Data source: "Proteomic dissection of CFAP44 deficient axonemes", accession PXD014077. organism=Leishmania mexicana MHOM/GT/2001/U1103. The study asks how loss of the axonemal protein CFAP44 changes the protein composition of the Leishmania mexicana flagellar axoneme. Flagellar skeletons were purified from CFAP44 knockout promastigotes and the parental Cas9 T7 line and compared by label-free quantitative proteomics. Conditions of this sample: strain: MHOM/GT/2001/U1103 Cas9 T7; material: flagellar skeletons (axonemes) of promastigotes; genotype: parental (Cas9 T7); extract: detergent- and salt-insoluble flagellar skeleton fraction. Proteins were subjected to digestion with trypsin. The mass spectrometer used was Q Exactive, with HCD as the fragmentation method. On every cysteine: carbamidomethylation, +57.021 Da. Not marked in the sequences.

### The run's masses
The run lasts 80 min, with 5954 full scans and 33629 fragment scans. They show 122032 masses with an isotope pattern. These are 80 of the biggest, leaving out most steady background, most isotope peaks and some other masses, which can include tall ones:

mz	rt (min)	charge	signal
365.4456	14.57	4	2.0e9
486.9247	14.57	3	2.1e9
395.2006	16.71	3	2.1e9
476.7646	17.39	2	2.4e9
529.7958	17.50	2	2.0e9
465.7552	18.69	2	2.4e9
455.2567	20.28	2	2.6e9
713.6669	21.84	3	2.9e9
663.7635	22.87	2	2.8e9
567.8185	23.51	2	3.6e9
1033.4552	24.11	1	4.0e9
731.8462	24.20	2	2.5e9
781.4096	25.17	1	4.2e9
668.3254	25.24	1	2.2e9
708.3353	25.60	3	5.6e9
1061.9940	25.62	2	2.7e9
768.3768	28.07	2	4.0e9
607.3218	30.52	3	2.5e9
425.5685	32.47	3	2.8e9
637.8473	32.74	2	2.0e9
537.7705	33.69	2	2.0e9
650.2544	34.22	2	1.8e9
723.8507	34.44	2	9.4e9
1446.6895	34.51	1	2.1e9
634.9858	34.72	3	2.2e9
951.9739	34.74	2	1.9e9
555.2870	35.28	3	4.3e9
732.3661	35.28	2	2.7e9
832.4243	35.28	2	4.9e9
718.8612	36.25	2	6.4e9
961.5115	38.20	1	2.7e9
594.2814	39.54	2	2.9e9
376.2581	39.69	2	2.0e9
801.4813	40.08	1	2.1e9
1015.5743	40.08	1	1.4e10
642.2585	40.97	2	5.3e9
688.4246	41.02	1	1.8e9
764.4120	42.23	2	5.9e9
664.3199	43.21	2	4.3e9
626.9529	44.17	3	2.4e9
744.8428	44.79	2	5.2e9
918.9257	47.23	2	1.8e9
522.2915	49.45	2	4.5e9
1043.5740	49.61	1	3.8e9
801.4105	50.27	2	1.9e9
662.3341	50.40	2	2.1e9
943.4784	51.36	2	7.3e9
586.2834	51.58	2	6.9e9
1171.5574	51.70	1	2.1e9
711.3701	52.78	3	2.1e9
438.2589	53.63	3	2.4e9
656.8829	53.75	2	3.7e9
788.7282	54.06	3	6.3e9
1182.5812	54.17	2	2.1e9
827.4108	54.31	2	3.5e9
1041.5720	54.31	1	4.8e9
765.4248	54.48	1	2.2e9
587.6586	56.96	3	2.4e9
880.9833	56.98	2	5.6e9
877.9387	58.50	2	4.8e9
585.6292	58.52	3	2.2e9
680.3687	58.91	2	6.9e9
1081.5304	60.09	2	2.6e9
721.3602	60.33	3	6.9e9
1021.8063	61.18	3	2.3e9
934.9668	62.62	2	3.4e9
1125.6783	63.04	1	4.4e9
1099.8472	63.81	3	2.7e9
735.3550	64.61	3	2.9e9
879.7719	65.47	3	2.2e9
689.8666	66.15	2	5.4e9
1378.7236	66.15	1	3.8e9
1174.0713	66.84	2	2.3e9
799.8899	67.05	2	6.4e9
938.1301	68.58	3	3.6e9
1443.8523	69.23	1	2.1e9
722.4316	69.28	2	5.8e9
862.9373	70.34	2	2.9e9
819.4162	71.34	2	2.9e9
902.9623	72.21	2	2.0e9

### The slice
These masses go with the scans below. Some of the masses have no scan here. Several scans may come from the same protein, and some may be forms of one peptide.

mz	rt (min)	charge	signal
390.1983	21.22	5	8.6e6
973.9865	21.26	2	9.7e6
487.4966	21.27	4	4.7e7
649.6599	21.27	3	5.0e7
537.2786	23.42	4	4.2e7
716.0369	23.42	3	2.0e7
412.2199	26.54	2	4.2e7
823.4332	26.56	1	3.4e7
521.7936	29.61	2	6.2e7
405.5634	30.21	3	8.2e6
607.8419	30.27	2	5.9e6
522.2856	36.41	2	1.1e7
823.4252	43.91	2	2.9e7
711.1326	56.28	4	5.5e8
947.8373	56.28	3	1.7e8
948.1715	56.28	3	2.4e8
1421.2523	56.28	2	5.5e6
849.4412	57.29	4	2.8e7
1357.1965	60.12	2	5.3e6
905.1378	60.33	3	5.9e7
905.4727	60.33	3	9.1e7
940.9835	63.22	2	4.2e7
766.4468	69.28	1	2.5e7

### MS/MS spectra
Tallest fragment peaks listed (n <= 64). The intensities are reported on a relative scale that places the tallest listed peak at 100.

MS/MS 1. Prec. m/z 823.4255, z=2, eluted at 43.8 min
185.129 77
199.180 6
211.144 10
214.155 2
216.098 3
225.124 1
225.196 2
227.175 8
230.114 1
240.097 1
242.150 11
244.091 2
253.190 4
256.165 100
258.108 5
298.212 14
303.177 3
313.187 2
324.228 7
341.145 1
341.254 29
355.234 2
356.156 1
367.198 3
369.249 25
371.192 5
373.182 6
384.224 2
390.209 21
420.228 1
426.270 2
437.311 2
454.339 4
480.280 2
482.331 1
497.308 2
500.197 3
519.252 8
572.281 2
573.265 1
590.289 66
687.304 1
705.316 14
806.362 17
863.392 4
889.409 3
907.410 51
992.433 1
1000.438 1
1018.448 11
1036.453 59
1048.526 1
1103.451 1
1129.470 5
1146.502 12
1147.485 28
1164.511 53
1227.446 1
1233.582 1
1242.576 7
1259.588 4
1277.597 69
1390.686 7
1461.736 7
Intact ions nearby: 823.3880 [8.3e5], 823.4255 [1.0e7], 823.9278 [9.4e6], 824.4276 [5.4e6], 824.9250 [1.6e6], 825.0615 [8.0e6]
Assignment: LAAILQETTDAESQR
Probability correct: 0.99
Source protein: Uncharacterized protein (LMXM_27_1220, E9AZ25)
Marked peaks: {"b(2)": 185.129, "IL-CO internal": 199.180, "LQ-CO internal": 214.155, "SQ internal": 216.098, "IL internal": 227.175, "QE-CO internal": 230.114, "QE-H2O internal": 240.097, "LQ internal": 242.150, "b(3)": 256.165, "QE internal": 258.108, "AIL internal": 298.212, "y(2)": 303.177, "a(4)": 341.254, "ILQ internal": 355.234, "b(4)": 369.249, "LQE internal": 371.192, "y(3)-NH3": 373.182, "y(3)": 390.209, "AILQ internal": 426.270, "a(5)": 454.339, "b(5)": 482.331, "y(4)": 519.252, "y(5)-H2O": 572.281, "y(5)-NH3": 573.265, "y(5)": 590.289, "y(6)-H2O": 687.304, "y(6)": 705.316, "y(7)": 806.362, "y(8)": 907.410, "y(9)-H2O": 1018.448, "y(9)": 1036.453, "y(10)-H2O": 1146.502, "y(10)-NH3": 1147.485, "y(10)": 1164.511, "y(11)-H2O": 1259.588, "y(11)": 1277.597, "y(12)": 1390.686}

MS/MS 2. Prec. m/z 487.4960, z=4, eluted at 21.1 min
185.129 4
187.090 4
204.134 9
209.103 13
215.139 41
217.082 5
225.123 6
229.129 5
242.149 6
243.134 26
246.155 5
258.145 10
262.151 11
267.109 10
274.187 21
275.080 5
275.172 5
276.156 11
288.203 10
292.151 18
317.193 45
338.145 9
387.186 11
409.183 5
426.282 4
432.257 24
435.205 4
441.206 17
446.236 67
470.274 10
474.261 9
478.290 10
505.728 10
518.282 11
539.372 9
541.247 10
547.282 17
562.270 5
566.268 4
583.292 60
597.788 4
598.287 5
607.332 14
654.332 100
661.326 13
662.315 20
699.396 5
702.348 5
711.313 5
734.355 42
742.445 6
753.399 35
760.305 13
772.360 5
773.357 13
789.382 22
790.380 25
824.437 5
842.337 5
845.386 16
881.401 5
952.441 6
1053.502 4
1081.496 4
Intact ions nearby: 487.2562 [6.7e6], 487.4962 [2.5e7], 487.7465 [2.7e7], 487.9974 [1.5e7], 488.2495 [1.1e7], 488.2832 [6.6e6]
Assignment: LEALRHECNAVAHEAAR
Probability correct: 0.99
Source protein: Uncharacterized protein (LMXM_27_1220, E9AZ25)
Marked peaks: {"AL internal": 185.129, "AH internal": 209.103, "a(2)": 215.139, "b(2)-H2O": 225.123, "y(2)-NH3": 229.129, "AVA internal": 242.149, "b(2)": 243.134, "y(2)": 246.155, "HE internal": 267.109, "CN internal": 275.080, "y(5)++": 292.151, "y(3)": 317.193, "AHE internal": 338.145, "AHEA internal": 409.183, "y(4)": 446.236, "EALR internal": 470.274, "ALRH internal": 478.290, "y(10)-NH3++": 541.247, "b(9)++": 562.270, "y(5)-NH3": 566.268, "y(5)": 583.292, "b(10)++": 597.788, "b(10)++ M+1": 598.287, "y(6)": 654.332, "y(7)": 753.399, "y(8)": 824.437}
Apparently also in the isolation window: RVVALCAGK, charge 2, m/z 487.28; its peaks: y(2) 204.134, y(3) 275.172, b(4) 426.282, y(4) 435.205, b(6) 699.396

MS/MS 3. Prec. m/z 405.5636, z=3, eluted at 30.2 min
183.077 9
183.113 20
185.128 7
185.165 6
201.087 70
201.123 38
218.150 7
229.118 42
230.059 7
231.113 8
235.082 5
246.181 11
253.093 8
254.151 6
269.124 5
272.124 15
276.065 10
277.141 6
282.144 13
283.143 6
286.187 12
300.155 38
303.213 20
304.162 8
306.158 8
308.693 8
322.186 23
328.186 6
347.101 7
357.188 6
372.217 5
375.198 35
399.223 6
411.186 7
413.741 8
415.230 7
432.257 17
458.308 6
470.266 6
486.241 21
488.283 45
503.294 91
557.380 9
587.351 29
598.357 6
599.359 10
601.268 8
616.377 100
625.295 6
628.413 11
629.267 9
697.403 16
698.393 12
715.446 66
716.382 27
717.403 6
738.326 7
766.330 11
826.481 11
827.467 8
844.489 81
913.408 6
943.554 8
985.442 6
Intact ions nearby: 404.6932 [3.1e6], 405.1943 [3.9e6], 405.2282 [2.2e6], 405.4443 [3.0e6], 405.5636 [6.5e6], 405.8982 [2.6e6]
Assignment: AEAVEVLAERK
Probability correct: 0.99
Source protein: Uncharacterized protein (LMXM_27_1220, E9AZ25)
Marked peaks: {"b(2)-H2O": 183.077, "LA internal": 185.128, "b(2)": 201.087, "VE-CO internal": 201.123, "VE internal": 229.118, "b(3)": 272.124, "EAV-H2O internal": 282.144, "y(2)-NH3": 286.187, "EAV internal": 300.155, "y(2)": 303.213, "y(5)++": 308.693, "VEV internal": 328.186, "AER internal": 357.188, "AVEV internal": 399.223, "y(7)-H2O++": 413.741, "y(3)-NH3": 415.230, "y(3)": 432.257, "y(4)": 503.294, "y(5)": 616.377, "y(6)": 715.446, "y(7)-H2O": 826.481, "y(7)-NH3": 827.467, "y(7)": 844.489, "y(8)": 943.554}

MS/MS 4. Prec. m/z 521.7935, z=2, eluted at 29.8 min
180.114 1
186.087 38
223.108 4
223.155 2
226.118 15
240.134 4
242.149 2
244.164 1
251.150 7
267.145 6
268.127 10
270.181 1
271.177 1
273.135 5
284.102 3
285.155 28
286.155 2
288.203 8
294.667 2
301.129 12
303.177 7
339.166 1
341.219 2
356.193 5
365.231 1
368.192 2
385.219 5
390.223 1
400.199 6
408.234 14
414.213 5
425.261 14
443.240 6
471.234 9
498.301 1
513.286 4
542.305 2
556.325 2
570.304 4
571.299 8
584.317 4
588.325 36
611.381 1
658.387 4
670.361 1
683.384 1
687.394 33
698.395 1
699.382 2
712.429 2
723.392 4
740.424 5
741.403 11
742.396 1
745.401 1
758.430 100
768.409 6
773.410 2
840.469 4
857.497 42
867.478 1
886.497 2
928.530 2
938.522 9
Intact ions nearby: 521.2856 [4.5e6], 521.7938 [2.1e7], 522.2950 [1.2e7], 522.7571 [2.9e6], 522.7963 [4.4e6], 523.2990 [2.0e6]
Assignment: NAVAVYHLR
Probability correct: 0.99
Source protein: Uncharacterized protein (LMXM_27_1220, E9AZ25)
Marked peaks: {"b(2)": 186.087, "HL-CO internal": 223.155, "AVA internal": 242.149, "HL internal": 251.150, "b(3)-H2O": 267.145, "b(3)-NH3": 268.127, "VAV internal": 270.181, "y(2)-NH3": 271.177, "YH-CO internal": 273.135, "b(3)": 285.155, "y(4)-NH3++": 286.155, "y(2)": 288.203, "y(4)++": 294.667, "YH internal": 301.129, "b(4)-NH3": 339.166, "AVAV internal": 341.219, "b(4)": 356.193, "VYH internal": 400.199, "y(3)-NH3": 408.234, "YHL internal": 414.213, "y(3)": 425.261, "AVYH internal": 471.234, "y(4)-NH3": 571.299, "y(4)": 588.325, "y(5)-NH3": 670.361, "y(5)": 687.394, "y(6)-NH3": 741.403, "y(6)": 758.430, "y(7)-NH3": 840.469, "y(7)": 857.497, "y(8)": 928.530}

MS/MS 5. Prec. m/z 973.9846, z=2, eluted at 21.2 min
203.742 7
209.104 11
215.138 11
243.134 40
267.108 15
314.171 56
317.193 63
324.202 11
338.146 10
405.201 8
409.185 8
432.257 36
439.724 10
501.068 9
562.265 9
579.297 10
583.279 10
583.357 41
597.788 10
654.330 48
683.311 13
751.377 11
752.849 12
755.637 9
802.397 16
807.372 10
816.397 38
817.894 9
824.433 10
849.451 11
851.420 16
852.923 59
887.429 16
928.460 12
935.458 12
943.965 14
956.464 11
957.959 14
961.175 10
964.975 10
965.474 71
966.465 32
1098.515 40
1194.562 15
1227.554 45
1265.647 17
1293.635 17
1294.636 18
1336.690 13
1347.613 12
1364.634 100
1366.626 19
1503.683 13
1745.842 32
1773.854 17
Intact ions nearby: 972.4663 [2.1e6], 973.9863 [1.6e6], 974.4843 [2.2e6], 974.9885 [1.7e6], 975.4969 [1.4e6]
The same neutral mass as scan 2, at another charge and at about the same time. Shared peaks include that scan's b(2), b(9)++, b(10)++, y(3), y(6) and y(8).
Assignment: LEALRHECNAVAHEAAR
Probability correct: 0.99
Source protein: Uncharacterized protein (LMXM_27_1220, E9AZ25)
Marked peaks: {"AH internal": 209.104, "a(2)": 215.138, "b(2)": 243.134, "HE internal": 267.108, "b(3)": 314.171, "y(3)": 317.193, "AHE internal": 338.146, "AHEA internal": 409.185, "b(9)++": 562.265, "b(5)": 583.357, "b(10)++": 597.788, "y(6)": 654.330, "b(13)++": 751.377, "b(14)-NH3++": 807.372, "y(8)": 824.433, "b(7)": 849.451, "b(15)++": 851.420, "y(15)++": 852.923, "p-H2O++": 964.975, "p-NH3++": 965.474, "y(10)": 1098.515, "b(10)": 1194.562, "y(11)": 1227.554, "a(11)": 1265.647, "b(11)": 1293.635, "b(11) M+1": 1294.636, "y(12)": 1364.634, "y(13)-NH3": 1503.683}

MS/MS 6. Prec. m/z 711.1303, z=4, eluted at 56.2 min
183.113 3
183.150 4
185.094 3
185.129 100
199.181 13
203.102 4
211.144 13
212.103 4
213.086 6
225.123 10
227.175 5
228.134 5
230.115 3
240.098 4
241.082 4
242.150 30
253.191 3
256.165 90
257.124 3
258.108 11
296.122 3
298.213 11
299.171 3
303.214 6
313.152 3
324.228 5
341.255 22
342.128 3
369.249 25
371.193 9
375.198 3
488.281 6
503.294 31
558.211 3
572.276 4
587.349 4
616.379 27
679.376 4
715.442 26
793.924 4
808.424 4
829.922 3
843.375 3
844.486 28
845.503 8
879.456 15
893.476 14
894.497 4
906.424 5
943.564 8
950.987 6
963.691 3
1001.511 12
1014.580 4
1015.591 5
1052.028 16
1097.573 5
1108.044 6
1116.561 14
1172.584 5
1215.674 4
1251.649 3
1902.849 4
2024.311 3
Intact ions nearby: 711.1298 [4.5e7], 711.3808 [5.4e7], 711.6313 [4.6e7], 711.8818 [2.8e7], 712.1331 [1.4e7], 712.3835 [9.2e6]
Relative to scan 1, this peptide measures about 1195.66 Da heavier. Recurring here: that scan's b(2), b(3) and b(4).
Assignment: LAAILQETTDAESQRAEAVEVLAERK
Probability correct: 0.99
Source protein: Uncharacterized protein (LMXM_27_1220, E9AZ25)
Marked peaks: {"TT-H2O internal": 185.094, "b(2)": 185.129, "IL-CO internal": 199.181, "TT internal": 203.102, "IL internal": 227.175, "QE-CO internal": 230.115, "QE-H2O internal": 240.098, "LQ internal": 242.150, "b(3)": 256.165, "QE internal": 258.108, "AIL internal": 298.213, "y(2)": 303.214, "a(4)": 341.255, "b(4)": 369.249, "LQE internal": 371.193, "y(4)": 503.294, "y(5)": 616.379, "y(6)": 715.442, "y(7)": 844.486, "y(16)++": 893.476, "y(8)": 943.564, "y(17)++": 950.987, "y(18)++": 1001.511, "y(19)++": 1052.028, "y(20)-NH3++": 1108.044, "y(20)++": 1116.561}
Apparently also in the isolation window: AGQPIVMSGEADVAEANAYIK, charge 3, m/z 712.02; its peaks: b(3) 257.124, y(6) 679.376, y(7) 808.424, y(8) 879.456

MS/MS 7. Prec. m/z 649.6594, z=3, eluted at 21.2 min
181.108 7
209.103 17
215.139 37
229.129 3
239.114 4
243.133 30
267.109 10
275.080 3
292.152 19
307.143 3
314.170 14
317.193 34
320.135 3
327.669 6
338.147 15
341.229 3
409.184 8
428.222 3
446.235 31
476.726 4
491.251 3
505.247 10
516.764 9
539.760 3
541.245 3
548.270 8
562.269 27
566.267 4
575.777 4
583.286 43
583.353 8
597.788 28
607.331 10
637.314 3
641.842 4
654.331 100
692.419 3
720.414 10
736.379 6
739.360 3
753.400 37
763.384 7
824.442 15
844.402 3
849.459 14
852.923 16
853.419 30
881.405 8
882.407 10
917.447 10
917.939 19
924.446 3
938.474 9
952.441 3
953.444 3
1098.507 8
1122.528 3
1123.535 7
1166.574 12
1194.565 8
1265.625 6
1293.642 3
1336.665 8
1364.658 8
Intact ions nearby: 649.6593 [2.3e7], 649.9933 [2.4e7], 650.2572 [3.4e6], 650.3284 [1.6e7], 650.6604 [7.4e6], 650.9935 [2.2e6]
The same neutral mass as scan 2, at another charge and at about the same time. Shared peaks include scan 2's b(9)++, b(10)++, y(3), y(4), y(5)++, y(6), y(7) and y(8).
Assignment: LEALRHECNAVAHEAAR
Probability correct: 0.99
Source protein: Uncharacterized protein (LMXM_27_1220, E9AZ25)
Marked peaks: {"AH-CO internal": 181.108, "AH internal": 209.103, "a(2)": 215.139, "y(2)-NH3": 229.129, "HE-CO internal": 239.114, "b(2)": 243.133, "HE internal": 267.109, "CN internal": 275.080, "y(5)++": 292.152, "b(3)": 314.170, "y(3)": 317.193, "AHE-H2O internal": 320.135, "y(6)++": 327.669, "AHE internal": 338.147, "ALR internal": 341.229, "AHEA internal": 409.184, "y(4)-H2O": 428.222, "y(4)": 446.235, "b(8)++": 505.247, "y(10)-NH3++": 541.245, "b(9)++": 562.269, "y(5)-NH3": 566.267, "b(5)": 583.353, "b(10)++": 597.788, "y(6)": 654.331, "a(6)": 692.419, "b(6)": 720.414, "y(7)-NH3": 736.379, "y(7)": 753.400, "y(8)": 824.442, "y(15)-NH3++": 844.402, "b(7)": 849.459, "y(15)++": 852.923, "y(15)++ M+1": 853.419, "y(16)++": 917.447, "y(9)": 938.474, "y(10)": 1098.507, "b(9)": 1123.535, "a(10)": 1166.574, "b(10)": 1194.565, "b(11)": 1293.642, "b(12)": 1364.658}

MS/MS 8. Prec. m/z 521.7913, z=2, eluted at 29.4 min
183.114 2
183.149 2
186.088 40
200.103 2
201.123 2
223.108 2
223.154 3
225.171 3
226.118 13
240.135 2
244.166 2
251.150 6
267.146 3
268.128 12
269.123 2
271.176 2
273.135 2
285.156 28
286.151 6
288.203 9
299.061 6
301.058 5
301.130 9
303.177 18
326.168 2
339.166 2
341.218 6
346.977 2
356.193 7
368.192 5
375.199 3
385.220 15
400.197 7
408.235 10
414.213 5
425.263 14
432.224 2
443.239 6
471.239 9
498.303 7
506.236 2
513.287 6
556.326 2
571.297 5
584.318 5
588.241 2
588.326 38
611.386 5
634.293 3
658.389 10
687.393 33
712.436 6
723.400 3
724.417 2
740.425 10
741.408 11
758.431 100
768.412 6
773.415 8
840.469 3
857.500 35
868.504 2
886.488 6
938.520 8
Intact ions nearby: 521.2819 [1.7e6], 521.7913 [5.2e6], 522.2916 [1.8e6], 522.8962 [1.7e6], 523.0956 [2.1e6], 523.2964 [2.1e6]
The same precursor as scan 4 and at about the same time. Shared peaks include scan 4's b(3), b(4), y(2), y(3), y(4), y(5), y(6) and y(7).
Assignment: NAVAVYHLR
Probability correct: 0.99
Source protein: Uncharacterized protein (LMXM_27_1220, E9AZ25)
Marked peaks: {"b(2)": 186.088, "HL-CO internal": 223.154, "HL internal": 251.150, "b(3)-H2O": 267.146, "b(3)-NH3": 268.128, "y(2)-NH3": 271.176, "YH-CO internal": 273.135, "b(3)": 285.156, "y(4)-NH3++": 286.151, "y(2)": 288.203, "YH internal": 301.130, "b(4)-NH3": 339.166, "AVAV internal": 341.218, "b(4)": 356.193, "VYH internal": 400.197, "y(3)-NH3": 408.235, "YHL internal": 414.213, "y(3)": 425.263, "AVYH internal": 471.239, "y(4)-NH3": 571.297, "y(4)": 588.326, "y(5)": 687.393, "y(6)-NH3": 741.408, "y(6)": 758.431, "y(7)-NH3": 840.469, "y(7)": 857.500}

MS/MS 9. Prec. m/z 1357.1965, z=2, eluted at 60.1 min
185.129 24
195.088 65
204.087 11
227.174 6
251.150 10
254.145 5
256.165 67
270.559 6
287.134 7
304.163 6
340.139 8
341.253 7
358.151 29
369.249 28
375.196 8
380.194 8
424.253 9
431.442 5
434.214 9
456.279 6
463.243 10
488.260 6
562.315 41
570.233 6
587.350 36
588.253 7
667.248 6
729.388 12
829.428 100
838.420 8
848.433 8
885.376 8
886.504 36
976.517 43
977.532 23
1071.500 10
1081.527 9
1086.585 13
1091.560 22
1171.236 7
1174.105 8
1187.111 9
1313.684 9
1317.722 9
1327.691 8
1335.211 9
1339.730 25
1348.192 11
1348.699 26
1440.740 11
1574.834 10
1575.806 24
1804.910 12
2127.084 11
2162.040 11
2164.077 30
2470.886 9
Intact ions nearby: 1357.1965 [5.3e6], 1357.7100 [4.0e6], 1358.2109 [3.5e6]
Against scan 6, the neutral mass is about 128.11 Da lighter. The peaks in common include that scan's b(2), b(3) and b(4). Shifted by that mass, divided by the ion's charge: scan 6's y(16)++ to 829.428 (y(15)++ here).
Assignment: LAAILQETTDAESQRAEAVEVLAER
Probability correct: 0.90
Source protein: Uncharacterized protein (LMXM_27_1220, E9AZ25)
Marked peaks: {"b(2)": 185.129, "IL internal": 227.174, "b(3)": 256.165, "y(2)-NH3": 287.134, "y(2)": 304.163, "a(4)": 341.253, "b(4)": 369.249, "y(3)": 375.196, "y(5)": 587.350, "y(13)++": 729.388, "y(15)++": 829.428, "y(8)": 886.504, "y(10)": 1086.585, "p-H2O++": 1348.192, "p-NH3++": 1348.699, "y(13)-NH3": 1440.740}

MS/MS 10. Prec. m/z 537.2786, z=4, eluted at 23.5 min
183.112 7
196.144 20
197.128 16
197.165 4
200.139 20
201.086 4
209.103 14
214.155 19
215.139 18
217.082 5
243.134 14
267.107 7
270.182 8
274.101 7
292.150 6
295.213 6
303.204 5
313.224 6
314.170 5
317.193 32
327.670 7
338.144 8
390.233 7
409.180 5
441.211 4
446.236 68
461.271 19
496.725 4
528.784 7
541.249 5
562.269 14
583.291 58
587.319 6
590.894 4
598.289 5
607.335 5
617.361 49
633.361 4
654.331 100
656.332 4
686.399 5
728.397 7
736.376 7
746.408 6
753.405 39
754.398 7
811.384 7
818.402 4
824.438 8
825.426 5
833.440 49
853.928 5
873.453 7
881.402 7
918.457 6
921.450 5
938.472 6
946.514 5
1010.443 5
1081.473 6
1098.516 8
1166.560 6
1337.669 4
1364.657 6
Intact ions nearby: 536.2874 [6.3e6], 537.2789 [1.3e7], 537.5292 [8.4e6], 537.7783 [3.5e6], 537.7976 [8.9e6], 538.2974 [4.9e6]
Compared with scan 7, the neutral mass is about 199.13 Da heavier. Shared peaks include that scan's y(4), y(5)++, y(6), y(6)++, y(7), y(8), y(9) and y(10).
Assignment: AKLEALRHECNAVAHEAAR
Probability correct: 0.99
Source protein: Uncharacterized protein (LMXM_27_1220, E9AZ25)
Marked peaks: {"b(2)-NH3": 183.112, "b(2)": 200.139, "EA internal": 201.086, "AH internal": 209.103, "LE-CO internal": 215.139, "LE internal": 243.134, "HE internal": 267.107, "y(5)++": 292.150, "b(3)-H2O": 295.213, "b(3)": 313.224, "LEA internal": 314.170, "y(3)": 317.193, "y(6)++": 327.670, "AHE internal": 338.144, "AHEA internal": 409.180, "y(4)": 446.236, "y(10)-NH3++": 541.249, "y(5)": 583.291, "y(6)": 654.331, "y(7)-NH3": 736.376, "y(7)": 753.405, "y(8)": 824.438, "y(9)-NH3": 921.450, "y(9)": 938.472, "y(10)-NH3": 1081.473, "y(10)": 1098.516}
Apparently also in the isolation window: QLSEGVASGVK, charge 2, m/z 537.79; its peaks: y(3) 303.204, y(4) 390.233, y(5) 461.271, y(7) 617.361, y(8) 746.408, y(9) 833.440, y(10) 946.514

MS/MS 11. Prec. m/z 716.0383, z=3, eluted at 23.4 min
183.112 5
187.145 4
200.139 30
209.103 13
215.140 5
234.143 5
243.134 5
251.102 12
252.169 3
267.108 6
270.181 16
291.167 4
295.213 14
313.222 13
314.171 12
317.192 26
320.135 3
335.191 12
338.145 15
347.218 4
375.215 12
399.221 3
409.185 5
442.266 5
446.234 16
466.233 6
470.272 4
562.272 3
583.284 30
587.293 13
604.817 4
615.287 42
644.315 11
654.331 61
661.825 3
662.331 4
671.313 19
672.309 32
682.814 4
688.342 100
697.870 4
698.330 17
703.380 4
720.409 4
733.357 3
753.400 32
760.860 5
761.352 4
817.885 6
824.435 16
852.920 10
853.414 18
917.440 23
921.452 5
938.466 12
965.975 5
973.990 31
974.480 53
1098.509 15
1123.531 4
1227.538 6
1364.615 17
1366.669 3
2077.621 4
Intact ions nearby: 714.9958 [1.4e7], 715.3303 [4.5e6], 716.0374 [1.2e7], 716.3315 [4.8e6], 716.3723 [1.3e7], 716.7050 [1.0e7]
Same neutral mass as scan 10, at another charge and at about the same time. Shared peaks include that scan's b(2), b(3), y(3), y(4), y(6), y(7), y(8) and y(10).
Assignment: AKLEALRHECNAVAHEAAR
Probability correct: 0.99
Source protein: Uncharacterized protein (LMXM_27_1220, E9AZ25)
Marked peaks: {"b(2)-NH3": 183.112, "b(2)": 200.139, "AH internal": 209.103, "LE-CO internal": 215.140, "LE internal": 243.134, "HE internal": 267.108, "b(3)-H2O": 295.213, "b(3)": 313.222, "LEA internal": 314.171, "y(3)": 317.192, "AHE-H2O internal": 320.135, "AHE internal": 338.145, "AHEA internal": 409.185, "b(4)": 442.266, "y(4)": 446.234, "EALR internal": 470.272, "b(10)++": 604.817, "y(6)": 654.331, "b(11)++": 661.825, "b(11)++ M+1": 662.331, "y(12)++": 682.814, "b(12)-H2O++": 688.342, "y(7)": 753.400, "y(13)++": 760.860, "y(8)": 824.435, "y(15)++": 852.920, "y(16)++": 917.440, "y(9)-NH3": 921.452, "y(17)++": 973.990, "y(10)": 1098.509, "y(11)": 1227.538, "y(12)": 1364.615}

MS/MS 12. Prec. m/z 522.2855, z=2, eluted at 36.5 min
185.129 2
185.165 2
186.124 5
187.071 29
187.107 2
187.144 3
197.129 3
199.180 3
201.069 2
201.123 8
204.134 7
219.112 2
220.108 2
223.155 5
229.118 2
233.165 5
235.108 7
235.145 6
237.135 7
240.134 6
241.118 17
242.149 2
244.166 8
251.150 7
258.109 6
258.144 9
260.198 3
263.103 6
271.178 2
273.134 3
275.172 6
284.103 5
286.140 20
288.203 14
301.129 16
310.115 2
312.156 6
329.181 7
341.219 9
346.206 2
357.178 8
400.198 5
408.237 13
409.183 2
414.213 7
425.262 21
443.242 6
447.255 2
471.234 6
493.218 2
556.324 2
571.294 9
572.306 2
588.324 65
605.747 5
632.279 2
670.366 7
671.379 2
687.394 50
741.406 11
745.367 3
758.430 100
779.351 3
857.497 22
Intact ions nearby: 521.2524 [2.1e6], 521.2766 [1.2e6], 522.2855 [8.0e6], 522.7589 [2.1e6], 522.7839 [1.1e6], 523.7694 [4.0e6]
Compared with scan 4, this peptide measures about 0.98 Da heavier. Recurring here: that scan's y(2), y(3), y(4), y(5), y(6) and y(7). Shifted by that mass: scan 4's b(2) to 187.071, b(3) to 286.140, b(4) to 357.178.
Assignment: N[Deamidated]AVAVYHLR
Probability correct: 0.98
Source protein: Uncharacterized protein (LMXM_27_1220, E9AZ25)
Marked peaks: {"b(2)": 187.071, "HL-CO internal": 223.155, "AVA internal": 242.149, "HL internal": 251.150, "a(3)": 258.144, "y(2)-NH3": 271.178, "YH-CO internal": 273.134, "b(3)": 286.140, "y(2)": 288.203, "YH internal": 301.129, "a(4)": 329.181, "AVAV internal": 341.219, "b(4)": 357.178, "VYH internal": 400.198, "y(3)-NH3": 408.237, "YHL internal": 414.213, "y(3)": 425.262, "AVYH internal": 471.234, "y(4)-NH3": 571.294, "y(4)": 588.324, "y(5)-NH3": 670.366, "y(5)": 687.394, "y(6)-NH3": 741.406, "y(6)": 758.430, "y(7)": 857.497}

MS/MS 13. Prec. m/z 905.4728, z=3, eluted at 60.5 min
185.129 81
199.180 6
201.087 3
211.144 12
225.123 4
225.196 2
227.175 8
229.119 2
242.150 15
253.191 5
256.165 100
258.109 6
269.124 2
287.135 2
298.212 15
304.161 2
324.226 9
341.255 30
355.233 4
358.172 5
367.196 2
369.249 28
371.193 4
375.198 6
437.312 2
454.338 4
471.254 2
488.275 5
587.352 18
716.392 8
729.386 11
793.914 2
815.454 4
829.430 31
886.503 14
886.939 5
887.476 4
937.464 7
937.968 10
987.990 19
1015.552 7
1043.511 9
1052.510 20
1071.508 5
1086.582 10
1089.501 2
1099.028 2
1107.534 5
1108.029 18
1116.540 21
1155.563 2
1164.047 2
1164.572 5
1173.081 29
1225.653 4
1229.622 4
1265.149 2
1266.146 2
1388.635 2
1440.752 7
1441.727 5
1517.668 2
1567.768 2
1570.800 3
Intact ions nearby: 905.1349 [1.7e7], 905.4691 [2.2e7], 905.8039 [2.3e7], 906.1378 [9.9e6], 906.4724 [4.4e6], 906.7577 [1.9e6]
Assignment: LAAILQETTDAESQRAEAVEVLAER via the M+1 peak
Probability correct: 0.99
Source protein: Uncharacterized protein (LMXM_27_1220, E9AZ25)
Marked peaks: {"b(2)": 185.129, "IL-CO internal": 199.180, "AE internal": 201.087, "IL internal": 227.175, "VE internal": 229.119, "LQ internal": 242.150, "b(3)": 256.165, "QE internal": 258.109, "y(2)-NH3": 287.135, "AIL internal": 298.212, "y(2)": 304.161, "a(4)": 341.255, "ILQ internal": 355.233, "y(3)-NH3": 358.172, "b(4)": 369.249, "LQE internal": 371.193, "y(3)": 375.198, "y(4)-NH3": 471.254, "y(5)": 587.352, "y(6)": 716.392, "y(13)++": 729.386, "y(14)++": 793.914, "y(7)": 815.454, "y(15)++": 829.430, "y(8)": 886.503, "y(16)++": 886.939, "y(17)++": 937.464, "y(17)++ M+1": 937.968, "y(18)++": 987.990, "y(9)": 1015.552, "y(19)-H2O++": 1043.511, "y(19)++": 1052.510, "y(10)": 1086.582, "y(20)-H2O++": 1107.534, "y(20)-NH3++": 1108.029, "y(20)++": 1116.540, "y(21)-NH3++": 1164.572, "y(21)++": 1173.081, "y(11)-NH3": 1225.653, "y(22)++": 1229.622, "y(23)++": 1265.149, "y(13)-NH3": 1440.752}

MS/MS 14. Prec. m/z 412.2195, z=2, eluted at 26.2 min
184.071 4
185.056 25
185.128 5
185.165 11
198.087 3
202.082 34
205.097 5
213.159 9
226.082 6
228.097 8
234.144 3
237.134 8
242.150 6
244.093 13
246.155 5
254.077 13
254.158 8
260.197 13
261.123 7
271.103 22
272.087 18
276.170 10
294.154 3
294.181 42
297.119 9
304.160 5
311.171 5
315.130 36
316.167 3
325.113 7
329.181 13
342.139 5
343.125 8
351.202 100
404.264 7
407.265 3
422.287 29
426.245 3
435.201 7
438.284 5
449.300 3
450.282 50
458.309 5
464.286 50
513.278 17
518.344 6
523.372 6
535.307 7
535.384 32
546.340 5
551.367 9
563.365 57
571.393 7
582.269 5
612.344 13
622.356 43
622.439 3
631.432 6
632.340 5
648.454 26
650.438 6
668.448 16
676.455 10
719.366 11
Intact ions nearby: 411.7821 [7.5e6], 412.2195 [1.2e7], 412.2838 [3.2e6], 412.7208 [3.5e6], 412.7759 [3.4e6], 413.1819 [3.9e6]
Assignment: SNSAIGFK
Probability correct: 0.99
Source protein: Uncharacterized protein (LMXM_27_1220, E9AZ25)
Marked peaks: {"b(2)-H2O": 184.071, "b(2)-NH3": 185.056, "AI internal": 185.128, "b(2)": 202.082, "GF internal": 205.097, "AIG internal": 242.150, "b(3)-H2O": 271.103, "b(3)-NH3": 272.087, "y(2)-H2O": 276.170, "y(2)": 294.181, "SAIG internal": 329.181, "b(4)-H2O": 342.139, "b(4)-NH3": 343.125, "y(3)": 351.202, "y(4)": 464.286, "y(6)": 622.356, "y(7)-NH3": 719.366}

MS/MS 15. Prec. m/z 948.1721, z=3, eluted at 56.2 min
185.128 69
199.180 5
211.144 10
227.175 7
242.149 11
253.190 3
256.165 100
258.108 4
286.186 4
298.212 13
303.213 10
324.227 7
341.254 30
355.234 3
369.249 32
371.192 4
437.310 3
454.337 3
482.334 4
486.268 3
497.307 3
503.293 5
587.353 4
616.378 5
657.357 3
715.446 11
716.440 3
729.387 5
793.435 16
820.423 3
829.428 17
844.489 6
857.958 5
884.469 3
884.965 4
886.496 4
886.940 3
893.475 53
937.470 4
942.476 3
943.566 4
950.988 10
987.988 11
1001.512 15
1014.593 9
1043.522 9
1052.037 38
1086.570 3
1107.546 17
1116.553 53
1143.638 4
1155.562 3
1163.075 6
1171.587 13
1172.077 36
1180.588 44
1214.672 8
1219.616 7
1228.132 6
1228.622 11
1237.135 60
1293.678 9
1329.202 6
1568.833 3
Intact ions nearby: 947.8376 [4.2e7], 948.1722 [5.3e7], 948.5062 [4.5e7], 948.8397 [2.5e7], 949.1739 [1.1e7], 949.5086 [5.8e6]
Assignment: LAAILQETTDAESQRAEAVEVLAERK via the M+1 peak
Probability correct: 0.99
Source protein: Uncharacterized protein (LMXM_27_1220, E9AZ25)
Marked peaks: {"b(2)": 185.128, "IL-CO internal": 199.180, "IL internal": 227.175, "LQ internal": 242.149, "b(3)": 256.165, "QE internal": 258.108, "y(2)-NH3": 286.186, "AIL internal": 298.212, "y(2)": 303.213, "a(4)": 341.254, "ILQ internal": 355.234, "b(4)": 369.249, "LQE internal": 371.192, "a(5)": 454.337, "b(5)": 482.334, "y(4)-NH3": 486.268, "y(4)": 503.293, "y(5)": 616.378, "y(6)": 715.446, "y(14)++": 793.435, "y(7)": 844.489, "y(15)++": 857.958, "y(16)-H2O++": 884.469, "y(16)-NH3++": 884.965, "y(16)++": 893.475, "y(17)-NH3++": 942.476, "y(8)": 943.566, "y(17)++": 950.988, "y(18)++": 1001.512, "y(9)": 1014.593, "y(19)-NH3++": 1043.522, "y(19)++": 1052.037, "y(20)-H2O++": 1107.546, "y(20)++": 1116.553, "y(10)": 1143.638, "y(21)-H2O++": 1171.587, "y(21)-NH3++": 1172.077, "y(21)++": 1180.588, "y(11)": 1214.672, "y(22)-H2O++": 1228.132, "y(22)-NH3++": 1228.622, "y(22)++": 1237.135, "y(23)++": 1293.678, "y(14)-NH3": 1568.833}

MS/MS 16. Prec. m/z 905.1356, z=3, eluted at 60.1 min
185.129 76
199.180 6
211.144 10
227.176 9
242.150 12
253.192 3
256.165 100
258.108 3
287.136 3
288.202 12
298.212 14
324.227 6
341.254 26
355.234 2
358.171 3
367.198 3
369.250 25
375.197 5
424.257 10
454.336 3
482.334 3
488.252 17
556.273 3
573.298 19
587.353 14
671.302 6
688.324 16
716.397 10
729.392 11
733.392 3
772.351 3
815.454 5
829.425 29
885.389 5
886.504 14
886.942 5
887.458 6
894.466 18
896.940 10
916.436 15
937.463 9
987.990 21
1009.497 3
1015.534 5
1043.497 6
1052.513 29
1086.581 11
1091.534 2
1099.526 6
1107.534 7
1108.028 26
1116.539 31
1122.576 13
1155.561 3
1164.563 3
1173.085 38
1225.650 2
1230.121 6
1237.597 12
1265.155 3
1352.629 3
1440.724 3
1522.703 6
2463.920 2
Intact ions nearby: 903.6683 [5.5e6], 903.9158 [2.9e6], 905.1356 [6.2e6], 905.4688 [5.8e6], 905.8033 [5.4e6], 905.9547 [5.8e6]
The same neutral mass as scan 9, in a different charge state and at about the same time. Shared peaks include scan 9's b(3), b(4), y(3), y(5), y(8), y(10), y(13)++ and y(15)++.
Assignment: LAAILQETTDAESQRAEAVEVLAER
Probability correct: 0.99
Source protein: Uncharacterized protein (LMXM_27_1220, E9AZ25)
Marked peaks: {"b(2)": 185.129, "IL-CO internal": 199.180, "IL internal": 227.176, "LQ internal": 242.150, "b(3)": 256.165, "QE internal": 258.108, "y(2)-NH3": 287.136, "AIL internal": 298.212, "a(4)": 341.254, "ILQ internal": 355.234, "y(3)-NH3": 358.171, "b(4)": 369.250, "y(3)": 375.197, "a(5)": 454.336, "b(5)": 482.334, "y(5)": 587.353, "y(6)": 716.397, "y(13)++": 729.392, "y(7)": 815.454, "y(15)++": 829.425, "y(8)": 886.504, "y(16)++": 886.942, "y(17)++": 937.463, "y(18)++": 987.990, "y(9)": 1015.534, "y(19)-H2O++": 1043.497, "y(19)++": 1052.513, "y(10)": 1086.581, "y(20)-H2O++": 1107.534, "y(20)-NH3++": 1108.028, "y(20)++": 1116.539, "y(21)-NH3++": 1164.563, "y(21)++": 1173.085, "y(11)-NH3": 1225.650, "y(23)++": 1265.155, "y(13)-NH3": 1440.724}

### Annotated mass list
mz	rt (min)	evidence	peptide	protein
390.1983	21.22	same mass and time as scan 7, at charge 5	LEALRHECNAVAHEAAR	Uncharacterized protein (E9AZ25)
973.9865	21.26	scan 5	LEALRHECNAVAHEAAR	Uncharacterized protein (E9AZ25)
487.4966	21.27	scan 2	LEALRHECNAVAHEAAR	Uncharacterized protein (E9AZ25)
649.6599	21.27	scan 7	LEALRHECNAVAHEAAR	Uncharacterized protein (E9AZ25)
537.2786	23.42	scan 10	AKLEALRHECNAVAHEAAR	Uncharacterized protein (E9AZ25)
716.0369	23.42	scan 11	AKLEALRHECNAVAHEAAR	Uncharacterized protein (E9AZ25)
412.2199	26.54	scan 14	SNSAIGFK	Uncharacterized protein (E9AZ25)
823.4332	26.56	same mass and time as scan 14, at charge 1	SNSAIGFK	Uncharacterized protein (E9AZ25)
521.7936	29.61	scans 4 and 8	NAVAVYHLR	Uncharacterized protein (E9AZ25)
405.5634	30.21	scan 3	AEAVEVLAERK	Uncharacterized protein (E9AZ25)
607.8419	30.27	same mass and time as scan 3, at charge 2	AEAVEVLAERK	Uncharacterized protein (E9AZ25)
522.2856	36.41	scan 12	N[Deamidated]AVAVYHLR	Uncharacterized protein (E9AZ25)
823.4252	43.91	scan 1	LAAILQETTDAESQR	Uncharacterized protein (E9AZ25)
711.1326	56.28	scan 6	LAAILQETTDAESQRAEAVEVLAERK	Uncharacterized protein (E9AZ25)
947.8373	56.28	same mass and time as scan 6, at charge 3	LAAILQETTDAESQRAEAVEVLAERK	Uncharacterized protein (E9AZ25)
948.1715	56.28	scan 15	LAAILQETTDAESQRAEAVEVLAERK via the M+1 peak	Uncharacterized protein (E9AZ25)
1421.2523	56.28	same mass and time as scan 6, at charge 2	LAAILQETTDAESQRAEAVEVLAERK	Uncharacterized protein (E9AZ25)
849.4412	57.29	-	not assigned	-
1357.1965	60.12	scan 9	LAAILQETTDAESQRAEAVEVLAER	Uncharacterized protein (E9AZ25)
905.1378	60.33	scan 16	LAAILQETTDAESQRAEAVEVLAER	Uncharacterized protein (E9AZ25)
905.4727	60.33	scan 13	LAAILQETTDAESQRAEAVEVLAER via the M+1 peak	Uncharacterized protein (E9AZ25)
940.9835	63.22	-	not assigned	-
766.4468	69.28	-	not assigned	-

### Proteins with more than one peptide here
- Scans 1, 2, 3, 4, 5, 6, 7, 8, 9, 10, 11, 12, 13, 14, 15 and 16: 8 peptides of Uncharacterized protein (LMXM_27_1220, E9AZ25). These scans cover residues 150-157, 168-176 and 193-237 of its 416 residues.